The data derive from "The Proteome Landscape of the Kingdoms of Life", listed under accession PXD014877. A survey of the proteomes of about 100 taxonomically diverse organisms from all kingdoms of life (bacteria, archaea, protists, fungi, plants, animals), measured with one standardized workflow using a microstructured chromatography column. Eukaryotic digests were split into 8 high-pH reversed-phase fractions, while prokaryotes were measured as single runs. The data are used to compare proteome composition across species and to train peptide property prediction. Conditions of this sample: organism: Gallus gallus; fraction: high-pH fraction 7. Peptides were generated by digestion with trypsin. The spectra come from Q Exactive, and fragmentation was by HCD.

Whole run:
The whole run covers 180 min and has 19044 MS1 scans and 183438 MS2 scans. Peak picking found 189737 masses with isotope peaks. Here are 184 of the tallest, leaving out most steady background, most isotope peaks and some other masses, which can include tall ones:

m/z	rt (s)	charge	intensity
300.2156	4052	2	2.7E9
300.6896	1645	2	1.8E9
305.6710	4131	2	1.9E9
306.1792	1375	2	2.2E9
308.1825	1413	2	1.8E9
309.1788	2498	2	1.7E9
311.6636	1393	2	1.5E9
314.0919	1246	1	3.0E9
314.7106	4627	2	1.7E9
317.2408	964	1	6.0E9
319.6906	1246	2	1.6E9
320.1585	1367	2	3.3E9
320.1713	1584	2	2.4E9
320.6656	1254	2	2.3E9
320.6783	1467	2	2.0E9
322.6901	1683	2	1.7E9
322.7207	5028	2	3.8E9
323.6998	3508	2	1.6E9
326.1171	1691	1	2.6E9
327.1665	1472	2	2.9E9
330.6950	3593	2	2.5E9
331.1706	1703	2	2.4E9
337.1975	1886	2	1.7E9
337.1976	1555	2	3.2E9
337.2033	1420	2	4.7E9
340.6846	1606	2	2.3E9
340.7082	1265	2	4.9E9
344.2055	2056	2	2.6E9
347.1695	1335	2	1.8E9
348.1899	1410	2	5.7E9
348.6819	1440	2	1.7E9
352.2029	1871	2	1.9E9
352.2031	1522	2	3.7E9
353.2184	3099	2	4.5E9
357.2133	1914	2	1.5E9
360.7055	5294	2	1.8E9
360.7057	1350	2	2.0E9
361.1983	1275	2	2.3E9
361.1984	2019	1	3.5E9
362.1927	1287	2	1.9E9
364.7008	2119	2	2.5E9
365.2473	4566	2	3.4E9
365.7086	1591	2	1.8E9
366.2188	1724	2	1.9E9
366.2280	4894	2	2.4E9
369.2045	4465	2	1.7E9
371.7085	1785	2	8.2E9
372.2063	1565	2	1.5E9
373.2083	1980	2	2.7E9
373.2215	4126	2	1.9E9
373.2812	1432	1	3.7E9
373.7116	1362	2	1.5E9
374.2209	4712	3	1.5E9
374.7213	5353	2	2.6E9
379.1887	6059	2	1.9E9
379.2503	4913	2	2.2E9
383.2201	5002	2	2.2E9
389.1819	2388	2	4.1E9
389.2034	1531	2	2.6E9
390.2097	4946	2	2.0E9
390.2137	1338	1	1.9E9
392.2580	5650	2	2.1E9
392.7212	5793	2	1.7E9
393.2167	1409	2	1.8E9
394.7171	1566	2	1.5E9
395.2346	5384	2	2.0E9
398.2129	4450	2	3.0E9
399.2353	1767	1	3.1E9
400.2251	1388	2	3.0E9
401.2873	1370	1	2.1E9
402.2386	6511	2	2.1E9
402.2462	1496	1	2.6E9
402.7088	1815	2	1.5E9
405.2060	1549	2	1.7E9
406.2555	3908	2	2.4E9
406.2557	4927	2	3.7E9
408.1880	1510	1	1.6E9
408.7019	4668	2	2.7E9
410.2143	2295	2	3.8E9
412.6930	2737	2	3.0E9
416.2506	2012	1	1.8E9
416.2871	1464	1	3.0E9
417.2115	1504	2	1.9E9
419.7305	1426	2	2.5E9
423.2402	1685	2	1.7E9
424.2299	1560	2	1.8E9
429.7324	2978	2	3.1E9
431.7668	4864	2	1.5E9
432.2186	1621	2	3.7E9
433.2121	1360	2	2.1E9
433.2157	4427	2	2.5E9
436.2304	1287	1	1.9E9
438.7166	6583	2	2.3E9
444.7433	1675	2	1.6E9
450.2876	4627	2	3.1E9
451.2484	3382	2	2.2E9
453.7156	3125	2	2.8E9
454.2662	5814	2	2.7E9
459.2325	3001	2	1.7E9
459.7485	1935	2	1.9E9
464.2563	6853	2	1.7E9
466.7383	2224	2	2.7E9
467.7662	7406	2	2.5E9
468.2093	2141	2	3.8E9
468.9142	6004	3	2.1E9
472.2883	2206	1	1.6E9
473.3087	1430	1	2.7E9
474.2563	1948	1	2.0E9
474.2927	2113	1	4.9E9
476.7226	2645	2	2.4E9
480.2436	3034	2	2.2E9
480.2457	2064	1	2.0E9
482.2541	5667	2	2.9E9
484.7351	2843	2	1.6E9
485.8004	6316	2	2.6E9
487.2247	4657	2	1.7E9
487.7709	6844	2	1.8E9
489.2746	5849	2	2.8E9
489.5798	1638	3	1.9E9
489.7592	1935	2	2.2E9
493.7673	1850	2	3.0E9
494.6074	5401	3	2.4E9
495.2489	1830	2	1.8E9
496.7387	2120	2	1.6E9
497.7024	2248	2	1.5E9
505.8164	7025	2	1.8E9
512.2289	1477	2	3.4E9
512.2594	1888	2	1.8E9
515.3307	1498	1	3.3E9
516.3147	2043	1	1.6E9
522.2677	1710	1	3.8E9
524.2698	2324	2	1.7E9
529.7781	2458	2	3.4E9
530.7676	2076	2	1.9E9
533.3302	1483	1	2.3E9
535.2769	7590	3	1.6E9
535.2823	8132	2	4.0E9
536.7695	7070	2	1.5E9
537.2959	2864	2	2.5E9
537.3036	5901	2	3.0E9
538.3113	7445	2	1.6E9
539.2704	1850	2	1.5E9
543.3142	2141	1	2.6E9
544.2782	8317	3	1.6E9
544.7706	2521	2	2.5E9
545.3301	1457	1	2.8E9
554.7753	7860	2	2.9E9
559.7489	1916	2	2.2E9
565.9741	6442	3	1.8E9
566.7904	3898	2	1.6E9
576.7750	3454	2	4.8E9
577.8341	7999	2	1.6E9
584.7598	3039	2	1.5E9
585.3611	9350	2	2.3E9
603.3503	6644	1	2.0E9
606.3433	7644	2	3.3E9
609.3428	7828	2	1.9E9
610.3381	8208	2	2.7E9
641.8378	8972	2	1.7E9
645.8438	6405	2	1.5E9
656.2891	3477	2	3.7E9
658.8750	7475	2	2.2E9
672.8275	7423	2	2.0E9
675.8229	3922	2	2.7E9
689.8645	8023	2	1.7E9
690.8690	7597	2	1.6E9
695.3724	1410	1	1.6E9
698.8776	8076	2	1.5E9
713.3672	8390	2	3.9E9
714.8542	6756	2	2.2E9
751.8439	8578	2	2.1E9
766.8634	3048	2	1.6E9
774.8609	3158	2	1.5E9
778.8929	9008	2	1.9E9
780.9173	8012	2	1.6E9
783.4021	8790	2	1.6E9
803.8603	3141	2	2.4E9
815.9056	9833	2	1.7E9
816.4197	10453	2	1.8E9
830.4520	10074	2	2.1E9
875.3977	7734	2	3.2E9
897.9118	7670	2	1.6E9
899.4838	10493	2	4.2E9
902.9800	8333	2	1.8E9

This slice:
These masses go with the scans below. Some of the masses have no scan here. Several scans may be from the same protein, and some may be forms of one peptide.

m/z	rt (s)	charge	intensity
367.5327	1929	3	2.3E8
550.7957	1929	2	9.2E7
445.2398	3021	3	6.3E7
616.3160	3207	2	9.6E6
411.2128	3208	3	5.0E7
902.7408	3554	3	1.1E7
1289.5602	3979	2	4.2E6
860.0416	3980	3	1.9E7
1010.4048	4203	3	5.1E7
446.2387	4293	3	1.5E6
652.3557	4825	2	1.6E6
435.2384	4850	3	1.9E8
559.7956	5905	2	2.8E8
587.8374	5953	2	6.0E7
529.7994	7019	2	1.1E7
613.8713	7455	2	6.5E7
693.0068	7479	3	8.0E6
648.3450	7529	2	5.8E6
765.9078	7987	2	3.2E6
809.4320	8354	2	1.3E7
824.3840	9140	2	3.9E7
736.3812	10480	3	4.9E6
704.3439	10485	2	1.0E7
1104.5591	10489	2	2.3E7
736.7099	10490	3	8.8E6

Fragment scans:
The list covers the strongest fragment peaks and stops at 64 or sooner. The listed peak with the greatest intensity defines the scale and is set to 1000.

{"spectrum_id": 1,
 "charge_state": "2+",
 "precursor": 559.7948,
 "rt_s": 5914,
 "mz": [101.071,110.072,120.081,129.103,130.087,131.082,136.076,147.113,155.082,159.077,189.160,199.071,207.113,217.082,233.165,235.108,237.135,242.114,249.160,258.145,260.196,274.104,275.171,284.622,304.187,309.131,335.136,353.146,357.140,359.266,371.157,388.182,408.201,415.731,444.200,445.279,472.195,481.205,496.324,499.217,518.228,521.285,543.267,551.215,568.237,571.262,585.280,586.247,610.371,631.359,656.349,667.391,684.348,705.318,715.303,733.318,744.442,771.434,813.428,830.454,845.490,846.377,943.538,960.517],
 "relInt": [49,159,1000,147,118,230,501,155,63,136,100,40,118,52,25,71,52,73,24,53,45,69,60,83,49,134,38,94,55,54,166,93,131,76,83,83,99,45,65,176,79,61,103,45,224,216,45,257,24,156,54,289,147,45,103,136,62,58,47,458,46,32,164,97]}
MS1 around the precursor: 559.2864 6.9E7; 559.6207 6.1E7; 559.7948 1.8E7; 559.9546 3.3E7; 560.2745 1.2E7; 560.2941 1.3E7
Best candidate: SADTLWGIQK, 0.99
Fragment matches:
ion	m/z
Imm-Q	101.071
y1-H2O	129.103
y1-NH3	130.087
a2	131.082
y1	147.113
b2	159.077
y2-NH3	258.145
b3	274.104
y2	275.171
b4-H2O	357.140
y4	445.279
y5	631.359
y6	744.442
y7	845.490
y8	960.517

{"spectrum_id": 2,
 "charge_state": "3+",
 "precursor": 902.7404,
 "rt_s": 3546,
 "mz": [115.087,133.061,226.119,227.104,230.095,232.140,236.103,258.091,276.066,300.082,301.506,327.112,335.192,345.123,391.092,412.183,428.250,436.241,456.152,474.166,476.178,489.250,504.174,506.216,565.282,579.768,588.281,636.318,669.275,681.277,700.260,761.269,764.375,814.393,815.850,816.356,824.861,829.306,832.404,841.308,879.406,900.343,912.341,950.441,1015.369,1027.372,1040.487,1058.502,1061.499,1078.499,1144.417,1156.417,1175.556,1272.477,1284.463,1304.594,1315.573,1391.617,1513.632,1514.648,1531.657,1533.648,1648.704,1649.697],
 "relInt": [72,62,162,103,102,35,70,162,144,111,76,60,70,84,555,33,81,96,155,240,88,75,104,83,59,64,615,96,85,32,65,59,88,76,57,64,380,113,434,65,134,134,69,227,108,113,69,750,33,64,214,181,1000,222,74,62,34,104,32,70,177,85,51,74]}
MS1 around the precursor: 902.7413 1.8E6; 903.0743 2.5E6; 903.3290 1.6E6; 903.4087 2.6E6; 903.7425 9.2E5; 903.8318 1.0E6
Best candidate: KADISTSEPEPC[Carbamidomethyl]SEPQADQAETSTK, 0.99
Fragment matches:
ion	m/z
int(PQ)	226.119
int(EP)	227.104
int(PC[Carbamidomethyl]-CO)	230.095
int(PC[Carbamidomethyl])	258.091
int(PC[Carbamidomethyl]S-H2O)	327.112
y3	335.192
int(PC[Carbamidomethyl]S)	345.123
int(PQAD)	412.183
b4	428.250
y4	436.241
int(EPC[Carbamidomethyl]S)	474.166
y5	565.282
y11-NH3++	579.768
y11++	588.281
y6	636.318
int(PEPC[Carbamidomethyl]SE)	700.260
y7	764.375
b8-H2O	814.393
y15-H2O++	815.850
y15-H2O++ M+1	816.356
y15++	824.861
b8	832.404
y8	879.406
y9	950.441
b10-H2O	1040.487
b10	1058.502
y10	1078.499
y11	1175.556
y12	1304.594
b12	1315.573
y13	1391.617
b14-H2O	1513.632
b14	1531.657
y14-H2O	1533.648
y15	1648.704
y15 M+1	1649.697

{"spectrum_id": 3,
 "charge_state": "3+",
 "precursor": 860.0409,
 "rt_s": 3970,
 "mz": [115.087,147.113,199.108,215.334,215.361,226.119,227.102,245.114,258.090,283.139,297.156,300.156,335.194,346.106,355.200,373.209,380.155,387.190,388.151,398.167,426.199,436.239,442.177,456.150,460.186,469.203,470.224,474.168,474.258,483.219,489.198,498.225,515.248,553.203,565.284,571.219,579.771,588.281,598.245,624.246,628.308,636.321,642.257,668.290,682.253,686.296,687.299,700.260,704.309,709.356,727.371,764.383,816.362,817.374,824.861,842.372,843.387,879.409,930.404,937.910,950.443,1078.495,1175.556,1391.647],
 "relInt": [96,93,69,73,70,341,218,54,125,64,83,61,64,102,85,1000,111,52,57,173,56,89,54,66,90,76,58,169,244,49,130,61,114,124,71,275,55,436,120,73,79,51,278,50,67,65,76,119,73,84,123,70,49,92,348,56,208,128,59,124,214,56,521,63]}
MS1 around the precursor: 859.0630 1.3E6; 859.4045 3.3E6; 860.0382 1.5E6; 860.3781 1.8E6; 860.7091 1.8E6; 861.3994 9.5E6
Compared with scan 2, the neutral mass is about 128.10 Da lighter. The peaks in common include that scan's y7, y8, y9, y10, y11, y11++, y13 and y15++. Shifted by that mass: that scan's b4 to 300.156 (b3 here), b8 to 704.309 (b7 here), b10 to 930.404 (b9 here).
Best candidate: ADISTSEPEPC[Carbamidomethyl]SEPQADQAETSTK, 0.99
Fragment matches:
ion	m/z
y1	147.113
int(PQA)	297.156
b3	300.156
y3	335.194
b4	387.190
int(EPQA)	426.199
y4	436.239
b5-H2O	470.224
int(EPC[Carbamidomethyl]S)	474.168
y5	565.284
int(PEPC[Carbamidomethyl]S)	571.219
y11-NH3++	579.771
y11++	588.281
y6	636.321
b7-H2O	686.296
int(PEPC[Carbamidomethyl]SE)	700.260
b7	704.309
y7	764.383
y15-NH3++	816.362
y15++	824.861
y8	879.409
b9	930.404
y17++	937.910
y9	950.443
y10	1078.495
y11	1175.556
y13	1391.647

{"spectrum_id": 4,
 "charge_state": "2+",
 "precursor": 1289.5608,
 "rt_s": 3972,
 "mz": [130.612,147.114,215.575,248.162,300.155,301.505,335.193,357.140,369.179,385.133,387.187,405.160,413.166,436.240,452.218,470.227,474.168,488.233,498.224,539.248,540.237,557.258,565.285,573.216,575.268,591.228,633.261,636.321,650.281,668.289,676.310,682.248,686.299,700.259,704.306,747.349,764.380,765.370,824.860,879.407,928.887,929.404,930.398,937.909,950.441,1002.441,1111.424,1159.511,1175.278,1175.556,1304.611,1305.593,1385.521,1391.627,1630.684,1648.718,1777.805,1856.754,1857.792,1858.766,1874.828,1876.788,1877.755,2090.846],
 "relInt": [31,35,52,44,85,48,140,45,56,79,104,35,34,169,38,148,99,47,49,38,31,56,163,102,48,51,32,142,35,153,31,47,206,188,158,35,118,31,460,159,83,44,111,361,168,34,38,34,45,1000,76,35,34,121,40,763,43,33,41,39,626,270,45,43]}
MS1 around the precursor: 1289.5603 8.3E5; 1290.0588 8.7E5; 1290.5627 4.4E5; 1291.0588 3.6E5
The same neutral mass as scan 3, in a different charge state and at about the same time. Recurring here: scan 3's y6, y7, y8, y9, y11, y13, y15++ and y17++.
Best candidate: ADISTSEPEPC[Carbamidomethyl]SEPQADQAETSTK, 0.99
Fragment matches:
ion	m/z
y1	147.114
y2	248.162
b3	300.155
y3	335.193
b4-H2O	369.179
b4	387.187
int(STSE)	405.160
y4	436.240
b5-H2O	470.227
int(EPC[Carbamidomethyl]S)	474.168
b5	488.233
b6-H2O	557.258
y5	565.285
b6	575.268
y6	636.321
b7-H2O	686.299
int(PEPC[Carbamidomethyl]SE)	700.259
b7	704.306
y7-NH3	747.349
y7	764.380
y15++	824.860
y8	879.407
y17-H2O++	928.887
y17-NH3++	929.404
b9	930.398
y17++	937.909
y9	950.441
y18++	1002.441
y11	1175.556
y12	1304.611
y13	1391.627
y15-H2O	1630.684
y15	1648.718
y17-NH3	1857.792
y17	1874.828

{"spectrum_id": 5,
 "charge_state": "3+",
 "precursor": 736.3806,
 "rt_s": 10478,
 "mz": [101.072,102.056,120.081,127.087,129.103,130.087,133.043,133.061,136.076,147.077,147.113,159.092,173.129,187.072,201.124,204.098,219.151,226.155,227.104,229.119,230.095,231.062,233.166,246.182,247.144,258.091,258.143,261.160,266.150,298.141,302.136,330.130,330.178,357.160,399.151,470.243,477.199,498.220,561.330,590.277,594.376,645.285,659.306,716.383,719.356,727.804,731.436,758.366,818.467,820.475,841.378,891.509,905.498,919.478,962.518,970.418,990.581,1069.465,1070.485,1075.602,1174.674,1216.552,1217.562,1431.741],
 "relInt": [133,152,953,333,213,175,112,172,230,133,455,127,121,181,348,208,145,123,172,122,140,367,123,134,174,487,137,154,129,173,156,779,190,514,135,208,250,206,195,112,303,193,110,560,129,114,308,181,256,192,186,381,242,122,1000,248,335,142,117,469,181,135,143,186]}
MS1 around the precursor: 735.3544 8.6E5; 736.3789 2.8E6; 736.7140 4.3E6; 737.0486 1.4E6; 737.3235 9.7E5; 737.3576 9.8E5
Best candidate: DDVFLSVPC[Carbamidomethyl]VLGSSGITDVVK, 0.99
Fragment matches:
ion	m/z
Imm-F	120.081
y1-H2O	129.103
y1-NH3	130.087
Imm-C(cam)	133.043
y1	147.113
y3++	173.129
int(LS)	201.124
int(VF-CO)	219.151
int(PC[Carbamidomethyl]-CO)	230.095
b2	231.062
int(FL-CO)	233.166
y2	246.182
int(VF)	247.144
int(PC[Carbamidomethyl])	258.091
int(FL)	261.160
a3	302.136
b3	330.130
int(VPC[Carbamidomethyl])	357.160
int(PC[Carbamidomethyl]VL)	470.243
b4	477.199
y5	561.330
b5	590.277
b6-H2O	659.306
y14++	716.383
y7	731.436
b7-H2O	758.366
y8	818.467
y9	905.498
y10	962.518
y11	1075.602
y12	1174.674
y14	1431.741

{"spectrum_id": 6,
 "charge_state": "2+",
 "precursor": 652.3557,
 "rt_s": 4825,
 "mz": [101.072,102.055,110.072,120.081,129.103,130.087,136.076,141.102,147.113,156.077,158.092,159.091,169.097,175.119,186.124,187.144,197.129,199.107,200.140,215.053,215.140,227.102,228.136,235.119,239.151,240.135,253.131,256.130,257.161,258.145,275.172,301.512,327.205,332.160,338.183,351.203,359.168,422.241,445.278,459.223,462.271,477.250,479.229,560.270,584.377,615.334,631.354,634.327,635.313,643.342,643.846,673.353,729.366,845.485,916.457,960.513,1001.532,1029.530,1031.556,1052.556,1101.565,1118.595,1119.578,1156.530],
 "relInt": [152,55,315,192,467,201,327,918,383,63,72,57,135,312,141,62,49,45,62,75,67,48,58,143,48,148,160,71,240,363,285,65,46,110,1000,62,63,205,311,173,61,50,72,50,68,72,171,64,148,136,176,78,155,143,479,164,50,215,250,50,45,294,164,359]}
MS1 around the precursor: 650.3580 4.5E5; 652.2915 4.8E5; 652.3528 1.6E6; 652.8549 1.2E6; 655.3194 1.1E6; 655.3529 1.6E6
Against scan 1, the neutral mass is about 185.12 Da heavier. Recurring here: that scan's y1, y2, y4, y5, y7 and y8. Shifted by that mass: scan 1's b3 to 459.223 (b4 here).
Best candidate: K[Carbamidomethyl]SADTLWGIQK, 0.80 or [Carbamidomethyl]-KSADTLWGIQK, 0.10
The peaks do not settle the modification site.
Fragment matches for the first candidate:
ion	m/z
Imm-Q	101.072
y1-H2O	129.103
y1-NH3	130.087
y1	147.113
Imm-W	159.091
b2-NH3	256.130
y2-H2O	257.161
y2-NH3	258.145
y2	275.172
y4	445.278
b4	459.223
b5	560.270
y5	631.354
precursor-H2O++	643.342
precursor-NH3++	643.846
b6	673.353
y7	845.485
b8	916.457
y8	960.513
b9	1029.530
y9	1031.556
y10-NH3	1101.565
y10	1118.595

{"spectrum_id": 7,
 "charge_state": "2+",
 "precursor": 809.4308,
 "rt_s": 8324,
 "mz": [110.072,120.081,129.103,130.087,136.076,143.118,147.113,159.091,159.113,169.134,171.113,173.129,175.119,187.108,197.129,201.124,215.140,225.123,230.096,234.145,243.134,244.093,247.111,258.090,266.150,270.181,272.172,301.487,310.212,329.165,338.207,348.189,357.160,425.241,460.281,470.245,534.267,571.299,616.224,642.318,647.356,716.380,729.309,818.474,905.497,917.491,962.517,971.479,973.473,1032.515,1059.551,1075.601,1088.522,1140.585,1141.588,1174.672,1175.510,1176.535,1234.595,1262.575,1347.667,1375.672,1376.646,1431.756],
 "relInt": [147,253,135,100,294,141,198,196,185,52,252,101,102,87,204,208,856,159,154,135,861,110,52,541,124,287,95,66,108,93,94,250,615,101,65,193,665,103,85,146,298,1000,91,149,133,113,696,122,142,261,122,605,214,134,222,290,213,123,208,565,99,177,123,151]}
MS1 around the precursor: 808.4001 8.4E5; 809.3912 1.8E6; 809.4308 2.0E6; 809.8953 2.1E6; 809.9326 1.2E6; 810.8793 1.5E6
Compared with scan 5, this peptide measures about 589.27 Da lighter. The peaks in common include that scan's y1, y9, y10, y11, y12, y14 and y14++.
Best candidate: SVPC[Carbamidomethyl]VLGSSGITDVVK, 0.99
Fragment matches:
ion	m/z
y1-H2O	129.103
y1-NH3	130.087
y1	147.113
a2	159.113
b2	187.108
b3-H2O	266.150
int(VLG)	270.181
int(VPC[Carbamidomethyl])	357.160
y4	460.281
int(PC[Carbamidomethyl]VL)	470.245
y14++	716.380
y9	905.497
y10	962.517
y11	1075.601
b12-H2O	1140.585
y12	1174.672
y14	1431.756

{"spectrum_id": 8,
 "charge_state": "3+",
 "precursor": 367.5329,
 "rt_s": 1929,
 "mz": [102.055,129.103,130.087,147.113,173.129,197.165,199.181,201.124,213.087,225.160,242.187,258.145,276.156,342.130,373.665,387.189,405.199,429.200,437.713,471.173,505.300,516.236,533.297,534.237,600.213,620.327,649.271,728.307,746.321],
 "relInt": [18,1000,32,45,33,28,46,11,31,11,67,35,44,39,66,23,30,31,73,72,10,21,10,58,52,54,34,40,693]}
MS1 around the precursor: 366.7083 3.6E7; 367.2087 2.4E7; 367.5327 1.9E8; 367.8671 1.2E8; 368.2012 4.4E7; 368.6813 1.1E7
Best candidate: ILKPDEEEK, 0.99
Fragment matches:
ion	m/z
Imm-E	102.055
y1-H2O	129.103
y1-NH3	130.087
y1	147.113
a2	199.181
int(PD)	213.087
int(LK)	242.187
y2-H2O	258.145
y2	276.156
int(PDE)	342.130
y6++	373.665
y3-H2O	387.189
y3	405.199
y7-NH3++	429.200
y7++	437.713
int(PDEE)	471.173
y4-H2O	516.236
y4	534.237
int(PDEEE)	600.213
y5	649.271
y6-H2O	728.307
y6	746.321

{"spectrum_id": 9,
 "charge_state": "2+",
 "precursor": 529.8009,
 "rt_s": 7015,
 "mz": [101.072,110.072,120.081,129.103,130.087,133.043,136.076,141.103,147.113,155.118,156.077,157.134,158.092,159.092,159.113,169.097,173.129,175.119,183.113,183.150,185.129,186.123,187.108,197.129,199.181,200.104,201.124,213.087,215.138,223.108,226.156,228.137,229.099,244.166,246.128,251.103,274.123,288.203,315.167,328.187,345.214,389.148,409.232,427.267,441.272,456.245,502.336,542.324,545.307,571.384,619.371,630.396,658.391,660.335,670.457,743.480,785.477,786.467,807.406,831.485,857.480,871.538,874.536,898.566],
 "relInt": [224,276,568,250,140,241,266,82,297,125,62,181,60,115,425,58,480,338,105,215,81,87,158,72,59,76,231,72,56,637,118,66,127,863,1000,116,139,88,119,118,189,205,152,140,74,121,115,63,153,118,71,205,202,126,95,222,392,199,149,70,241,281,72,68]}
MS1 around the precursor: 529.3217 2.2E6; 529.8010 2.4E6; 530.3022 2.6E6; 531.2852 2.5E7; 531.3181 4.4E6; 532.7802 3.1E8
Best candidate: C[Carbamidomethyl]LDVLLTPK, 0.99
Fragment matches:
ion	m/z
y1-H2O	129.103
y1-NH3	130.087
a1	133.043
y1	147.113
y2-H2O	226.156
y2	244.166
a2	246.128
b2	274.123
y3-NH3	328.187
y3	345.214
b3	389.148
y4-NH3	441.272
y5	571.384
y6	670.457
y7	785.477
y8	898.566

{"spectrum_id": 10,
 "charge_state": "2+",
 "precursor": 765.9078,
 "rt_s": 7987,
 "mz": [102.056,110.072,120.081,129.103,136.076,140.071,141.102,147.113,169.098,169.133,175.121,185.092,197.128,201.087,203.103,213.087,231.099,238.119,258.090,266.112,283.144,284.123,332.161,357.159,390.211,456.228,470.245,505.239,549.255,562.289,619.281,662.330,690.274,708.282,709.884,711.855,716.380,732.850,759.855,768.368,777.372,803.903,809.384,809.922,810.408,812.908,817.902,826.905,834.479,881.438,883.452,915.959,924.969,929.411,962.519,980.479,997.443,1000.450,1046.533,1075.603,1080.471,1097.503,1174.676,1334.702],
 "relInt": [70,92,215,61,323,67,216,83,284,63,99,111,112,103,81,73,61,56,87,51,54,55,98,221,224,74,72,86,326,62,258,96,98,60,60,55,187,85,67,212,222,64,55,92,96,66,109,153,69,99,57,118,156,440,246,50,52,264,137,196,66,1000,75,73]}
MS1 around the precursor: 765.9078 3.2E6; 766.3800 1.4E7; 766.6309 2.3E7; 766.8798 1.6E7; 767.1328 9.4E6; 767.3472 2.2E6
Compared with scan 7, this peptide measures about 87.05 Da lighter. Shared peaks include scan 7's y1, y10, y11, y12 and y14++.
Best candidate: VPC[Carbamidomethyl]VLGSSGITDVVK, 0.85 or something else, 0.15
Fragment matches:
ion	m/z
y1-H2O	129.103
y1	147.113
a2	169.133
b2	197.128
b3	357.159
b4	456.228
y14++	716.380
y10	962.519
y11	1075.603
y12	1174.676
y13	1334.702

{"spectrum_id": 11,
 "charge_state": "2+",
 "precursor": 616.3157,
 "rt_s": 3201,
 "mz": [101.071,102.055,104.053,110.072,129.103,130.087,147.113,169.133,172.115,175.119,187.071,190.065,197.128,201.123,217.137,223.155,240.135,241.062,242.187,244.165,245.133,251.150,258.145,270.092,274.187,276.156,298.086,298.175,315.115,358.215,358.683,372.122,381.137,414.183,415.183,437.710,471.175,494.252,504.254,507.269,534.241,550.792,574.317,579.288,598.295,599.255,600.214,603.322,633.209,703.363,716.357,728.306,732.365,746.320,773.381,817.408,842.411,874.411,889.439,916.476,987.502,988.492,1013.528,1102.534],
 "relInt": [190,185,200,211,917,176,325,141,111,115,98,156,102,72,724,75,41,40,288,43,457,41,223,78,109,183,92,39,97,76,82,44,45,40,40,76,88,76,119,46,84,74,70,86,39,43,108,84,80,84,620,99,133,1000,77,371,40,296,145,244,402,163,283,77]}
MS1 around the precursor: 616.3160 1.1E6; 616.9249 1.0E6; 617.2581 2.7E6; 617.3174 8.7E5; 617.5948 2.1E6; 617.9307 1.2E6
Relative to scan 8, this peptide measures about 131.04 Da heavier. Shared peaks include scan 8's y1, y2, y4, y6 and y7++.
Best candidate: MILKPDEEEK, 0.99
Fragment matches:
ion	m/z
Imm-E	102.055
Imm-M	104.053
y1-H2O	129.103
y1-NH3	130.087
y1	147.113
a2	217.137
int(LK)	242.187
b2	245.133
y2-H2O	258.145
y2	276.156
b3	358.215
y7++	437.710
int(PDEE)	471.175
y8++	494.252
y4	534.241
y9++	550.792
int(PDEEE)	600.214
y6-H2O	728.306
y6	746.320
y7	874.411
y8	987.502

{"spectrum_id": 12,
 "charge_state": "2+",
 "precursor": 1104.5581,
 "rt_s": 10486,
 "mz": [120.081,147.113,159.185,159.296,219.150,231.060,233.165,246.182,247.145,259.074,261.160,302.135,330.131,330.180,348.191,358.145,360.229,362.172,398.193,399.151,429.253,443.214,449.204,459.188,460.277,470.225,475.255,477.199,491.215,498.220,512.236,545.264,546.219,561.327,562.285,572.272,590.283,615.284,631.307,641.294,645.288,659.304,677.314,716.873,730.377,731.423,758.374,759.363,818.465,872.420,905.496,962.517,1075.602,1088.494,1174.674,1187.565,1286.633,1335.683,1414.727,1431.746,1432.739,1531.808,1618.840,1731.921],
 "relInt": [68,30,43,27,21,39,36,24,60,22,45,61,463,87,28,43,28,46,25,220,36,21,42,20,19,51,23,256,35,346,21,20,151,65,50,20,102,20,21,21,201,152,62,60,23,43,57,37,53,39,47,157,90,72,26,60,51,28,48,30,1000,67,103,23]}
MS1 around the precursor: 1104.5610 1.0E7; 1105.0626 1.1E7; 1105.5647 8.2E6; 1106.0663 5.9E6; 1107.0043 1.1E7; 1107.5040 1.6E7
Best candidate: DDVFLSVPC[Carbamidomethyl]VLGSSGITDVVK picked at isotope +1, 0.90
Fragment matches:
ion	m/z
Imm-F	120.081
y1	147.113
b2	231.060
y2	246.182
a3	302.135
b3	330.131
int(FLS-H2O)	330.180
int(FLS)	348.191
int(VFL)	360.229
int(DVF)	362.172
a4	449.204
b4-H2O	459.188
y4	460.277
int(DVFL)	475.255
b4	477.199
y5	561.327
a5	562.285
b5-H2O	572.272
b5	590.283
b6-H2O	659.304
b6	677.314
b7-H2O	758.374
y8	818.465
y9	905.496
y10	962.517
y11	1075.602
y12	1174.674
y14-NH3	1414.727
y14	1431.746
y14 M+1	1432.739

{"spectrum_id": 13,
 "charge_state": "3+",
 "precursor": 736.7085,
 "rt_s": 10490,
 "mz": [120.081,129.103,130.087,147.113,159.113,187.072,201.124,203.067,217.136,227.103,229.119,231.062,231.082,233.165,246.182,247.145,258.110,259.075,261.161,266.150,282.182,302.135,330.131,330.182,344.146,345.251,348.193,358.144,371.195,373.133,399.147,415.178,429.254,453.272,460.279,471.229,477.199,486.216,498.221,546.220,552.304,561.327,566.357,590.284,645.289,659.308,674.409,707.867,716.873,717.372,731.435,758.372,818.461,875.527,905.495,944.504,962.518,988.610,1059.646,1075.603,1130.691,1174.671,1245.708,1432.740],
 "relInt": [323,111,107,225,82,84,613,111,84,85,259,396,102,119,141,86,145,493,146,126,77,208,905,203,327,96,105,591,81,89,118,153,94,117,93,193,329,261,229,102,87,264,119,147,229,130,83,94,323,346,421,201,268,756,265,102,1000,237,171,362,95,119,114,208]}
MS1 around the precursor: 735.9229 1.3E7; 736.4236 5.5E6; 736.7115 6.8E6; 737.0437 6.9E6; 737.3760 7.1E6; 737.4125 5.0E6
Best candidate: DDVFLSVPC[Carbamidomethyl]VLGSSGITDVVK picked at isotope +1, 0.90
Fragment matches:
ion	m/z
Imm-F	120.081
y1-H2O	129.103
y1-NH3	130.087
y1	147.113
int(LS)	201.124
a2	203.067
b2	231.062
int(FL-CO)	233.165
y2	246.182
int(VF)	247.145
int(FL)	261.161
a3	302.135
b3	330.131
int(FLS-H2O)	330.182
y3	345.251
int(FLS)	348.193
y4	460.279
b4	477.199
y5	561.327
b5	590.284
b6-H2O	659.308
y6	674.409
y14-NH3++	707.867
y7	731.435
b7-H2O	758.372
y8	818.461
y9	905.495
y10-H2O	944.504
y10	962.518
y11	1075.603
y12	1174.671

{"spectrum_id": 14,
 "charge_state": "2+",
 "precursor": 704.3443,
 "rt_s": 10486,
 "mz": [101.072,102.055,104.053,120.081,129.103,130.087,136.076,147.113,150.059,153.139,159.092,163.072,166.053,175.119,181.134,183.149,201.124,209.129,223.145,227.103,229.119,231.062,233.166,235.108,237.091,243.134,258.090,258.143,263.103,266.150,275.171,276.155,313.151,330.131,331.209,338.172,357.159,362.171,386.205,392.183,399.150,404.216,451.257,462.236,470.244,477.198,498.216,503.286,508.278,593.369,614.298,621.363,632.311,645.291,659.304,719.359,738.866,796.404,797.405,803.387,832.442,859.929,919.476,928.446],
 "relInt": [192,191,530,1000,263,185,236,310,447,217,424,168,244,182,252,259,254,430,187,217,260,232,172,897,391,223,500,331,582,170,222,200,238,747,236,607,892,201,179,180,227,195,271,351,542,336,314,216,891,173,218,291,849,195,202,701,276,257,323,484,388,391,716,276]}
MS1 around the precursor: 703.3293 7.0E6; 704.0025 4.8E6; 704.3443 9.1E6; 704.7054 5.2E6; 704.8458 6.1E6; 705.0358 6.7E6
Relative to scan 5, the neutral mass is about 799.45 Da lighter. Recurring here: that scan's b2, b3 and b4. Shifted by that mass: scan 5's y10 to 163.072 (y2 here), y11 to 276.155 (y3 here), y14 to 632.311 (y6 here).
Best candidate: DDVFLSVPC[Carbamidomethyl]VLGS, 0.99
Fragment matches:
ion	m/z
Imm-F	120.081
y2	163.072
b2	231.062
y3-H2O	258.143
y3	276.155
b3	330.131
b4	477.198
y6-H2O	614.298
y6	632.311
b6-H2O	659.304

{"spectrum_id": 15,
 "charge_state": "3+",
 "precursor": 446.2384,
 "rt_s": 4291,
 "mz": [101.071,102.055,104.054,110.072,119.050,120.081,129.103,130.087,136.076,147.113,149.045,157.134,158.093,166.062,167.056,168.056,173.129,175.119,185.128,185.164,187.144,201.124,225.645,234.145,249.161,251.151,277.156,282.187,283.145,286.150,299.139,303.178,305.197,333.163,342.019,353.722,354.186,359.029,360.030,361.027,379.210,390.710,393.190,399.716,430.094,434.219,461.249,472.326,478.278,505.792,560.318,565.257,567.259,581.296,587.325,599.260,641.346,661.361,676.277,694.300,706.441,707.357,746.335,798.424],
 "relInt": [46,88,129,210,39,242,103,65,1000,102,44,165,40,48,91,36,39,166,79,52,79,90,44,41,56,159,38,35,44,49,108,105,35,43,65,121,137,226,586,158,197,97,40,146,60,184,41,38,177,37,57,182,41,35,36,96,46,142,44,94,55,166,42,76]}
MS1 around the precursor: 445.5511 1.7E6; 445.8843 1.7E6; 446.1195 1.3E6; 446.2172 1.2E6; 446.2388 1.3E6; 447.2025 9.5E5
Best candidate: YYLVHTVQTGR, 0.99
Fragment matches:
ion	m/z
Imm-Q	101.071
Imm-H	110.072
Imm-Y	136.076
y1-NH3	158.093
y1	175.119
a2	299.139
y7-H2O++	390.710
y7++	399.716
y4	461.249
y9++	505.792
y5	560.318
y10++	587.325
y6	661.361
y7	798.424
Probable second peptide in the scan: IHQVYEMMQR [z=3] - b2 251.151, y2 303.178, b3 379.210, y3 434.219, b4 478.278, y4 565.257, b5 641.346, y5 694.300

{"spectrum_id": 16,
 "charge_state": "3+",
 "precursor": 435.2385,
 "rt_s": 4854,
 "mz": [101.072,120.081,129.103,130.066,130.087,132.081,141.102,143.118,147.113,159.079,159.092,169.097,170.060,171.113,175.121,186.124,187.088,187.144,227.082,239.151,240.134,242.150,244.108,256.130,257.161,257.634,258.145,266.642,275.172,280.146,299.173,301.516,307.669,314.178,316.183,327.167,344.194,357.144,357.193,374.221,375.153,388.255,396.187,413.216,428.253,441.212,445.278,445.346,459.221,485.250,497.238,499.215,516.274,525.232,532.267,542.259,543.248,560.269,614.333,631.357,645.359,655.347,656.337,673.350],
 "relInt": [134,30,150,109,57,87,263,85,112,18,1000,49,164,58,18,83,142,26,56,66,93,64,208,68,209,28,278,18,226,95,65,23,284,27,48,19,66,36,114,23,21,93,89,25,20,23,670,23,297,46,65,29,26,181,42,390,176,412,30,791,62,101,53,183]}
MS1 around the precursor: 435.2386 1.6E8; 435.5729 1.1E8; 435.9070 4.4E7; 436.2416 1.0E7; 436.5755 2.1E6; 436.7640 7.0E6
Best candidate: [Carbamidomethyl]-KSADTLWGIQK, 0.50 or K[Carbamidomethyl]SADTLWGIQK, 0.40
The peaks do not settle the modification site.
Fragment matches for the first candidate:
ion	m/z
Imm-Q	101.072
y1-H2O	129.103
y1-NH3	130.087
int(GI-CO)	143.118
y1	147.113
Imm-W	159.092
int(GI)	171.113
b1	186.124
int(IQ)	242.150
int(WG)	244.108
b2-NH3	256.130
y2-H2O	257.161
y2-NH3	258.145
y2	275.172
int(GIQ)	299.173
y5-NH3++	307.669
y5++	316.183
b3-NH3	327.167
b3	344.194
int(LWG)	357.193
int(SADT)	375.153
y3	388.255
y4-NH3	428.253
b4-H2O	441.212
y4	445.278
b4	459.221
int(WGIQ)	485.250
b5-H2O	542.259
b5-NH3	543.248
b5	560.269
y5-NH3	614.333
y5	631.357
a6	645.359
b6-H2O	655.347
b6	673.350

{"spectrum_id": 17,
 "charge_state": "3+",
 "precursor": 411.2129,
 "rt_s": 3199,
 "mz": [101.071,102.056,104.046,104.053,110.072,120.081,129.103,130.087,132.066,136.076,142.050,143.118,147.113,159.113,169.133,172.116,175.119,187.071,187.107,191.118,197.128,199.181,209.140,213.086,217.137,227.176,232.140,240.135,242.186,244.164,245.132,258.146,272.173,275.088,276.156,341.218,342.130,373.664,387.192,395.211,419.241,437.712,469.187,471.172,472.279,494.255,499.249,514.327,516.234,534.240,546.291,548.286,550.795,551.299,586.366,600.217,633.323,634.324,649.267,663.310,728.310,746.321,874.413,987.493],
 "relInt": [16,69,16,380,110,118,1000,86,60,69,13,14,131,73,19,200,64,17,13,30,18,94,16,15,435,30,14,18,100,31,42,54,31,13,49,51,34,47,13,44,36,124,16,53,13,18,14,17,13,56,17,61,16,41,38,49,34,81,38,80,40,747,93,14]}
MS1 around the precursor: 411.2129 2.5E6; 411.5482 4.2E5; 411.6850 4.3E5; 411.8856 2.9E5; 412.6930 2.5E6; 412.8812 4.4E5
The same neutral mass as scan 11, in a different charge state and at about the same time. The peaks in common include that scan's y2, y4, y6, y7, y7++, y8, y8++ and y9++.
Best candidate: MILKPDEEEK, 0.99
Fragment matches:
ion	m/z
Imm-E	102.056
Imm-M	104.053
y1-H2O	129.103
y1-NH3	130.087
y1	147.113
int(IL-CO)	199.181
int(PD)	213.086
a2	217.137
int(IL)	227.176
int(LK)	242.186
b2	245.132
y2-H2O	258.146
y2	276.156
int(PDE)	342.130
y6++	373.664
y3-H2O	387.192
y7++	437.712
int(PDEE)	471.172
y8++	494.255
y4-H2O	516.234
y4	534.240
y9++	550.795
int(PDEEE)	600.217
y5	649.267
y6-H2O	728.310
y6	746.321
y7	874.413
y8	987.493

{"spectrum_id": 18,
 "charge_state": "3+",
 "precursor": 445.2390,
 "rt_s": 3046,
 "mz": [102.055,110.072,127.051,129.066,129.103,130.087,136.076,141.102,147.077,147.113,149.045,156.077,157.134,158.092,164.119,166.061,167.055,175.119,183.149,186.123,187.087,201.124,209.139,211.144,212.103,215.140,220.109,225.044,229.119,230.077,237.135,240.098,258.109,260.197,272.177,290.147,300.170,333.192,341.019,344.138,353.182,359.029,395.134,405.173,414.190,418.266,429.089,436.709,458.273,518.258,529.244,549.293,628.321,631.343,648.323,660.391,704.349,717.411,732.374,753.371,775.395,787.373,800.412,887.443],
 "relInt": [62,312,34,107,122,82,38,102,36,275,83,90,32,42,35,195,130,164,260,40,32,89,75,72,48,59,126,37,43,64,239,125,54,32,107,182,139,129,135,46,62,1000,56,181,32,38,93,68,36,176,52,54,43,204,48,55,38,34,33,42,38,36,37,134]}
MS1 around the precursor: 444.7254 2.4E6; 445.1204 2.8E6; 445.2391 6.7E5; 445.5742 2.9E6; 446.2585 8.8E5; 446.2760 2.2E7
Best candidate: VHPISTAVKGMHG, 0.65 or something else, 0.35
Fragment matches:
ion	m/z
Imm-H	110.072
a2	209.139
b2	237.135
y3	344.138
b9-H2O++	458.273
y11++	549.293
y6	628.321
y8	800.412
y9	887.443

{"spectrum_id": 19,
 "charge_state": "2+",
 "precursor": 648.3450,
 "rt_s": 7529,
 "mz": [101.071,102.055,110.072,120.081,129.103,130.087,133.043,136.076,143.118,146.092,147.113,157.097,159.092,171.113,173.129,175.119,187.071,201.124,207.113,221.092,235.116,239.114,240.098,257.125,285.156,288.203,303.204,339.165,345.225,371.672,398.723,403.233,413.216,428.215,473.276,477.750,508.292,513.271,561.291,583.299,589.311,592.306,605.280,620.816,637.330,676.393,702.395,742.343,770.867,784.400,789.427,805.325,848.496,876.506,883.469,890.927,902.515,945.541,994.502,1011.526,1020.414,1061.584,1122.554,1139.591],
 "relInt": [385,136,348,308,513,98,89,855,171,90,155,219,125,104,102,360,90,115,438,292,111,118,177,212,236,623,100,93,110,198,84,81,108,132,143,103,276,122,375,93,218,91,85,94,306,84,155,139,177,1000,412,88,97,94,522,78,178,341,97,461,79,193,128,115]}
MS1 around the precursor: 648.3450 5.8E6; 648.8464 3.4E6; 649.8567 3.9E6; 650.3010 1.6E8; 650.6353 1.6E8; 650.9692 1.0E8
Best candidate: GVQQVFEYAVR, 0.90
Fragment matches:
ion	m/z
Imm-Q	101.071
Imm-E	102.055
Imm-F	120.081
a2	129.103
Imm-Y	136.076
int(AV-CO)	143.118
b2	157.097
int(AV)	171.113
y1	175.119
int(QQ)	257.125
b3	285.156
y3	345.225
b4	413.216
y4	508.292
y9-H2O++	561.291
y5	637.330
y6	784.400
y7	883.469
y8-NH3	994.502
y8	1011.526
y9-NH3	1122.554
y9	1139.591

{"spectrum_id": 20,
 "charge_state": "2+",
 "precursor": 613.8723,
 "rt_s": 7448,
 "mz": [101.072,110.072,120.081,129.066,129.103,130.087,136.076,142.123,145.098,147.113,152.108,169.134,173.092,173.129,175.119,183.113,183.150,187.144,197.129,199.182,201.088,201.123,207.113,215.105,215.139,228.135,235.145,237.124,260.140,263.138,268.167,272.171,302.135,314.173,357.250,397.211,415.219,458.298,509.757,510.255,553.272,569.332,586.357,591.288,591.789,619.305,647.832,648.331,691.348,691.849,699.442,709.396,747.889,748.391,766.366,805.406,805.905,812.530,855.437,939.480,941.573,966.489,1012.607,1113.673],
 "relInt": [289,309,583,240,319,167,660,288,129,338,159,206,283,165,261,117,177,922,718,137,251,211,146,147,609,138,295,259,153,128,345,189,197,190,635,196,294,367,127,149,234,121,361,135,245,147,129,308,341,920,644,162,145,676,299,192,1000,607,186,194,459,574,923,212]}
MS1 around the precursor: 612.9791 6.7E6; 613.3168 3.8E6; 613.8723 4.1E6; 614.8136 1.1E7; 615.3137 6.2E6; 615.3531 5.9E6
Best candidate: LTAELIQTPLK, 0.99
Fragment matches:
ion	m/z
Imm-Q	101.072
y1-H2O	129.103
y1-NH3	130.087
y1	147.113
a2	187.144
b2-H2O	197.129
b2	215.139
b3-H2O	268.167
int(TAE)	302.135
int(AEL)	314.173
y3	357.250
b4-H2O	397.211
b4	415.219
y4	458.298
y5-NH3	569.332
y5	586.357
y6	699.442
y7	812.530
y8	941.573
y9	1012.607

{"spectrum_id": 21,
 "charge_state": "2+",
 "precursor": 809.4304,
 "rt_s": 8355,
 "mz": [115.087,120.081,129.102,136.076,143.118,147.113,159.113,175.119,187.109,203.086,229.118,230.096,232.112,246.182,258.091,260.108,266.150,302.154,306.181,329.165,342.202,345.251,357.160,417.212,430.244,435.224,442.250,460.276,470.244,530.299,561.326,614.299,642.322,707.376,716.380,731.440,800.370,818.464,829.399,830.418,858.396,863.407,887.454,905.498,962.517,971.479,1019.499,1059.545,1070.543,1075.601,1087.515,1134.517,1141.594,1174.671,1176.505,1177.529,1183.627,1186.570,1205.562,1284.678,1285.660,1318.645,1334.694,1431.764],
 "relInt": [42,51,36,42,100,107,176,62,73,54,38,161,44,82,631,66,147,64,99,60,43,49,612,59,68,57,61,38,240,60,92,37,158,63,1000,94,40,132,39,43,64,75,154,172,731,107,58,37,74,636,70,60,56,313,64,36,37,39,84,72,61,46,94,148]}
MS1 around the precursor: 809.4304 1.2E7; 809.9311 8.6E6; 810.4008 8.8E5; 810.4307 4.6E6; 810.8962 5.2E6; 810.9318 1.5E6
Same precursor as scan 7. Recurring here: that scan's y1, y4, y9, y10, y11, y12, y14 and y14++.
Best candidate: SVPC[Carbamidomethyl]VLGSSGITDVVK, 0.99
Fragment matches:
ion	m/z
y1-H2O	129.102
y1	147.113
a2	159.113
b2	187.109
int(PC[Carbamidomethyl]-CO)	230.096
int(C[Carbamidomethyl]V-CO)	232.112
y2	246.182
int(PC[Carbamidomethyl])	258.091
int(C[Carbamidomethyl]V)	260.108
b3-H2O	266.150
y3	345.251
int(VPC[Carbamidomethyl])	357.160
y4	460.276
int(PC[Carbamidomethyl]VL)	470.244
y5	561.326
int(PC[Carbamidomethyl]VLGS)	614.299
y14-H2O++	707.376
y14++	716.380
y8	818.464
y9	905.498
y10	962.517
y11	1075.601
y12	1174.671
y13	1334.694
y14	1431.764

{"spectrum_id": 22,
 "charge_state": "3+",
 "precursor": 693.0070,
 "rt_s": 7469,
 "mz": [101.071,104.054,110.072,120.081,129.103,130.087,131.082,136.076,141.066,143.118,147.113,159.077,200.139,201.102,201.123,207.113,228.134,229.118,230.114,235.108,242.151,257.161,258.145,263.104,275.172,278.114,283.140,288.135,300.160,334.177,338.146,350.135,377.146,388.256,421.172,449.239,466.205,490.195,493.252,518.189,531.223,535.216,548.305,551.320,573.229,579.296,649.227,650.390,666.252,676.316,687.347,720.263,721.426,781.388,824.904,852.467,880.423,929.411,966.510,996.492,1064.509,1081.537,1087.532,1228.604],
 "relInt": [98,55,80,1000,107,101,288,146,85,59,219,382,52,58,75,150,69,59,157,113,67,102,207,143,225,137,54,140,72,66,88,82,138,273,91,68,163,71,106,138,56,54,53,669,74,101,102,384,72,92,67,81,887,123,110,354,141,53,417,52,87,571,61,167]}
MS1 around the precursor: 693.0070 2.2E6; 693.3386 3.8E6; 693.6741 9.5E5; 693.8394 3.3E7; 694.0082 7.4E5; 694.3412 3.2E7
Best candidate: SAAAQSPISHMDFSVVTSGGK, 0.99
Fragment matches:
ion	m/z
Imm-Q	101.071
Imm-M	104.054
Imm-H	110.072
Imm-F	120.081
y1-H2O	129.103
y1-NH3	130.087
y3++	131.082
b2-H2O	141.066
y1	147.113
b2	159.077
b3	230.114
b4-H2O	283.140
int(FSV)	334.177
int(DFS)	350.135
y5	449.239
y6	548.305
y13++	676.316
y15++	781.388
y16++	824.904
y17-NH3++	880.423
y10	996.492

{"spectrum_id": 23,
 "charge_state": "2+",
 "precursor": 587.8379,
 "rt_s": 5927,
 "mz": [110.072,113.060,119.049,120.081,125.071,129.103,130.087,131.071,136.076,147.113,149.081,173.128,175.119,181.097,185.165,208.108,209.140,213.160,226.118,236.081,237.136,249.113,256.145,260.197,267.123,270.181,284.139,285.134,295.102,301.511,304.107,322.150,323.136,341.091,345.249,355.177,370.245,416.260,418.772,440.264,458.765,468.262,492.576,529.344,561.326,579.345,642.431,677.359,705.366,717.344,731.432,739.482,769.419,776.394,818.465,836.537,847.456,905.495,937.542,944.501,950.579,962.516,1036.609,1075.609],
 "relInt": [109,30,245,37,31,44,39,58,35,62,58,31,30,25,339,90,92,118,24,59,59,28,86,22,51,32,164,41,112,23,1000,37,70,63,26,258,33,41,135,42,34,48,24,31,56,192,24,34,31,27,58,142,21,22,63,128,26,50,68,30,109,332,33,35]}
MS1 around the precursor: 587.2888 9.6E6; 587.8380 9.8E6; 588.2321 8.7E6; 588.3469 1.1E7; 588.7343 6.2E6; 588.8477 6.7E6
Compared with scan 10, the neutral mass is about 356.14 Da lighter. Recurring here: scan 10's y1, y10 and y11.
Best candidate: VLGSSGITDVVK, 0.99
Fragment matches:
ion	m/z
y1-H2O	129.103
y1-NH3	130.087
y1	147.113
a2	185.165
b2	213.160
b3	270.181
y3	345.249
y5	561.326
y7	731.432
y8	818.465
y9	905.495
y10-H2O	944.501
y10	962.516
y11	1075.609

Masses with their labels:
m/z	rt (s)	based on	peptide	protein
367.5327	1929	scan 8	ILKPDEEEK	LDHA
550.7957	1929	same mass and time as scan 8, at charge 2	ILKPDEEEK	LDHA
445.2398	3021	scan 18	VHPISTAVKGMHG (uncertain)	LDHA, if the peptide is right
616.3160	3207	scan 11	MILKPDEEEK	LDHA
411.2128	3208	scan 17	MILKPDEEEK	LDHA
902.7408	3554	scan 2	KADISTSEPEPC[Carbamidomethyl]SEPQADQAETSTK	WDR91
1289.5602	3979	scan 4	ADISTSEPEPC[Carbamidomethyl]SEPQADQAETSTK	WDR91
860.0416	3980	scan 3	ADISTSEPEPC[Carbamidomethyl]SEPQADQAETSTK	WDR91
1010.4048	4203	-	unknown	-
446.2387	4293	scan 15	YYLVHTVQTGR	WDR91
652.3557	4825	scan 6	K[Carbamidomethyl]SADTLWGIQK (site uncertain)	LDHA (or a close relative)
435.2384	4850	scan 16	[Carbamidomethyl]-KSADTLWGIQK (site uncertain)	LDHA (or a close relative)
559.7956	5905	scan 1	SADTLWGIQK	LDHA (or a close relative)
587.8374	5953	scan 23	VLGSSGITDVVK	LDHA
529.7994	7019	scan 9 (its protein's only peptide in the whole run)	C[Carbamidomethyl]LDVLLTPK	RIC8A (rests on one peptide)
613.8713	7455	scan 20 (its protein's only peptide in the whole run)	LTAELIQTPLK	CDCA8 (rests on one peptide)
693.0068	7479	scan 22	SAAAQSPISHMDFSVVTSGGK	WDR91
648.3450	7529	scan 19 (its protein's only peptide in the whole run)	GVQQVFEYAVR	RHOH (rests on one peptide)
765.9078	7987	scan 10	VPC[Carbamidomethyl]VLGSSGITDVVK	LDHA
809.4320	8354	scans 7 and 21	SVPC[Carbamidomethyl]VLGSSGITDVVK	LDHA
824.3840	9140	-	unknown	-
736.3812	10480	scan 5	DDVFLSVPC[Carbamidomethyl]VLGSSGITDVVK	LDHA
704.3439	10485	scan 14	DDVFLSVPC[Carbamidomethyl]VLGS	LDHA
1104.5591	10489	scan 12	DDVFLSVPC[Carbamidomethyl]VLGSSGITDVVK picked at isotope +1	LDHA
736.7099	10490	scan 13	DDVFLSVPC[Carbamidomethyl]VLGSSGITDVVK picked at isotope +1	LDHA

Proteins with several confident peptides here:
- Scans 1, 5, 6, 7, 8, 10, 11, 12, 13, 14, 16, 17, 21 and 23: 9 peptides of L-lactate dehydrogenase A chain (LDHA, P00340). These scans cover residues 285-315 and 318-328 of its 332 residues. 2 of the peptides could also come from a close relative. Scan 18 may belong here too.
- Scans 2, 3, 4, 15 and 22: 4 peptides of WD repeat-containing protein 91 (WDR91, Q5ZLL7). These scans cover residues 94-104, 359-383 and 517-537 of its 751 residues.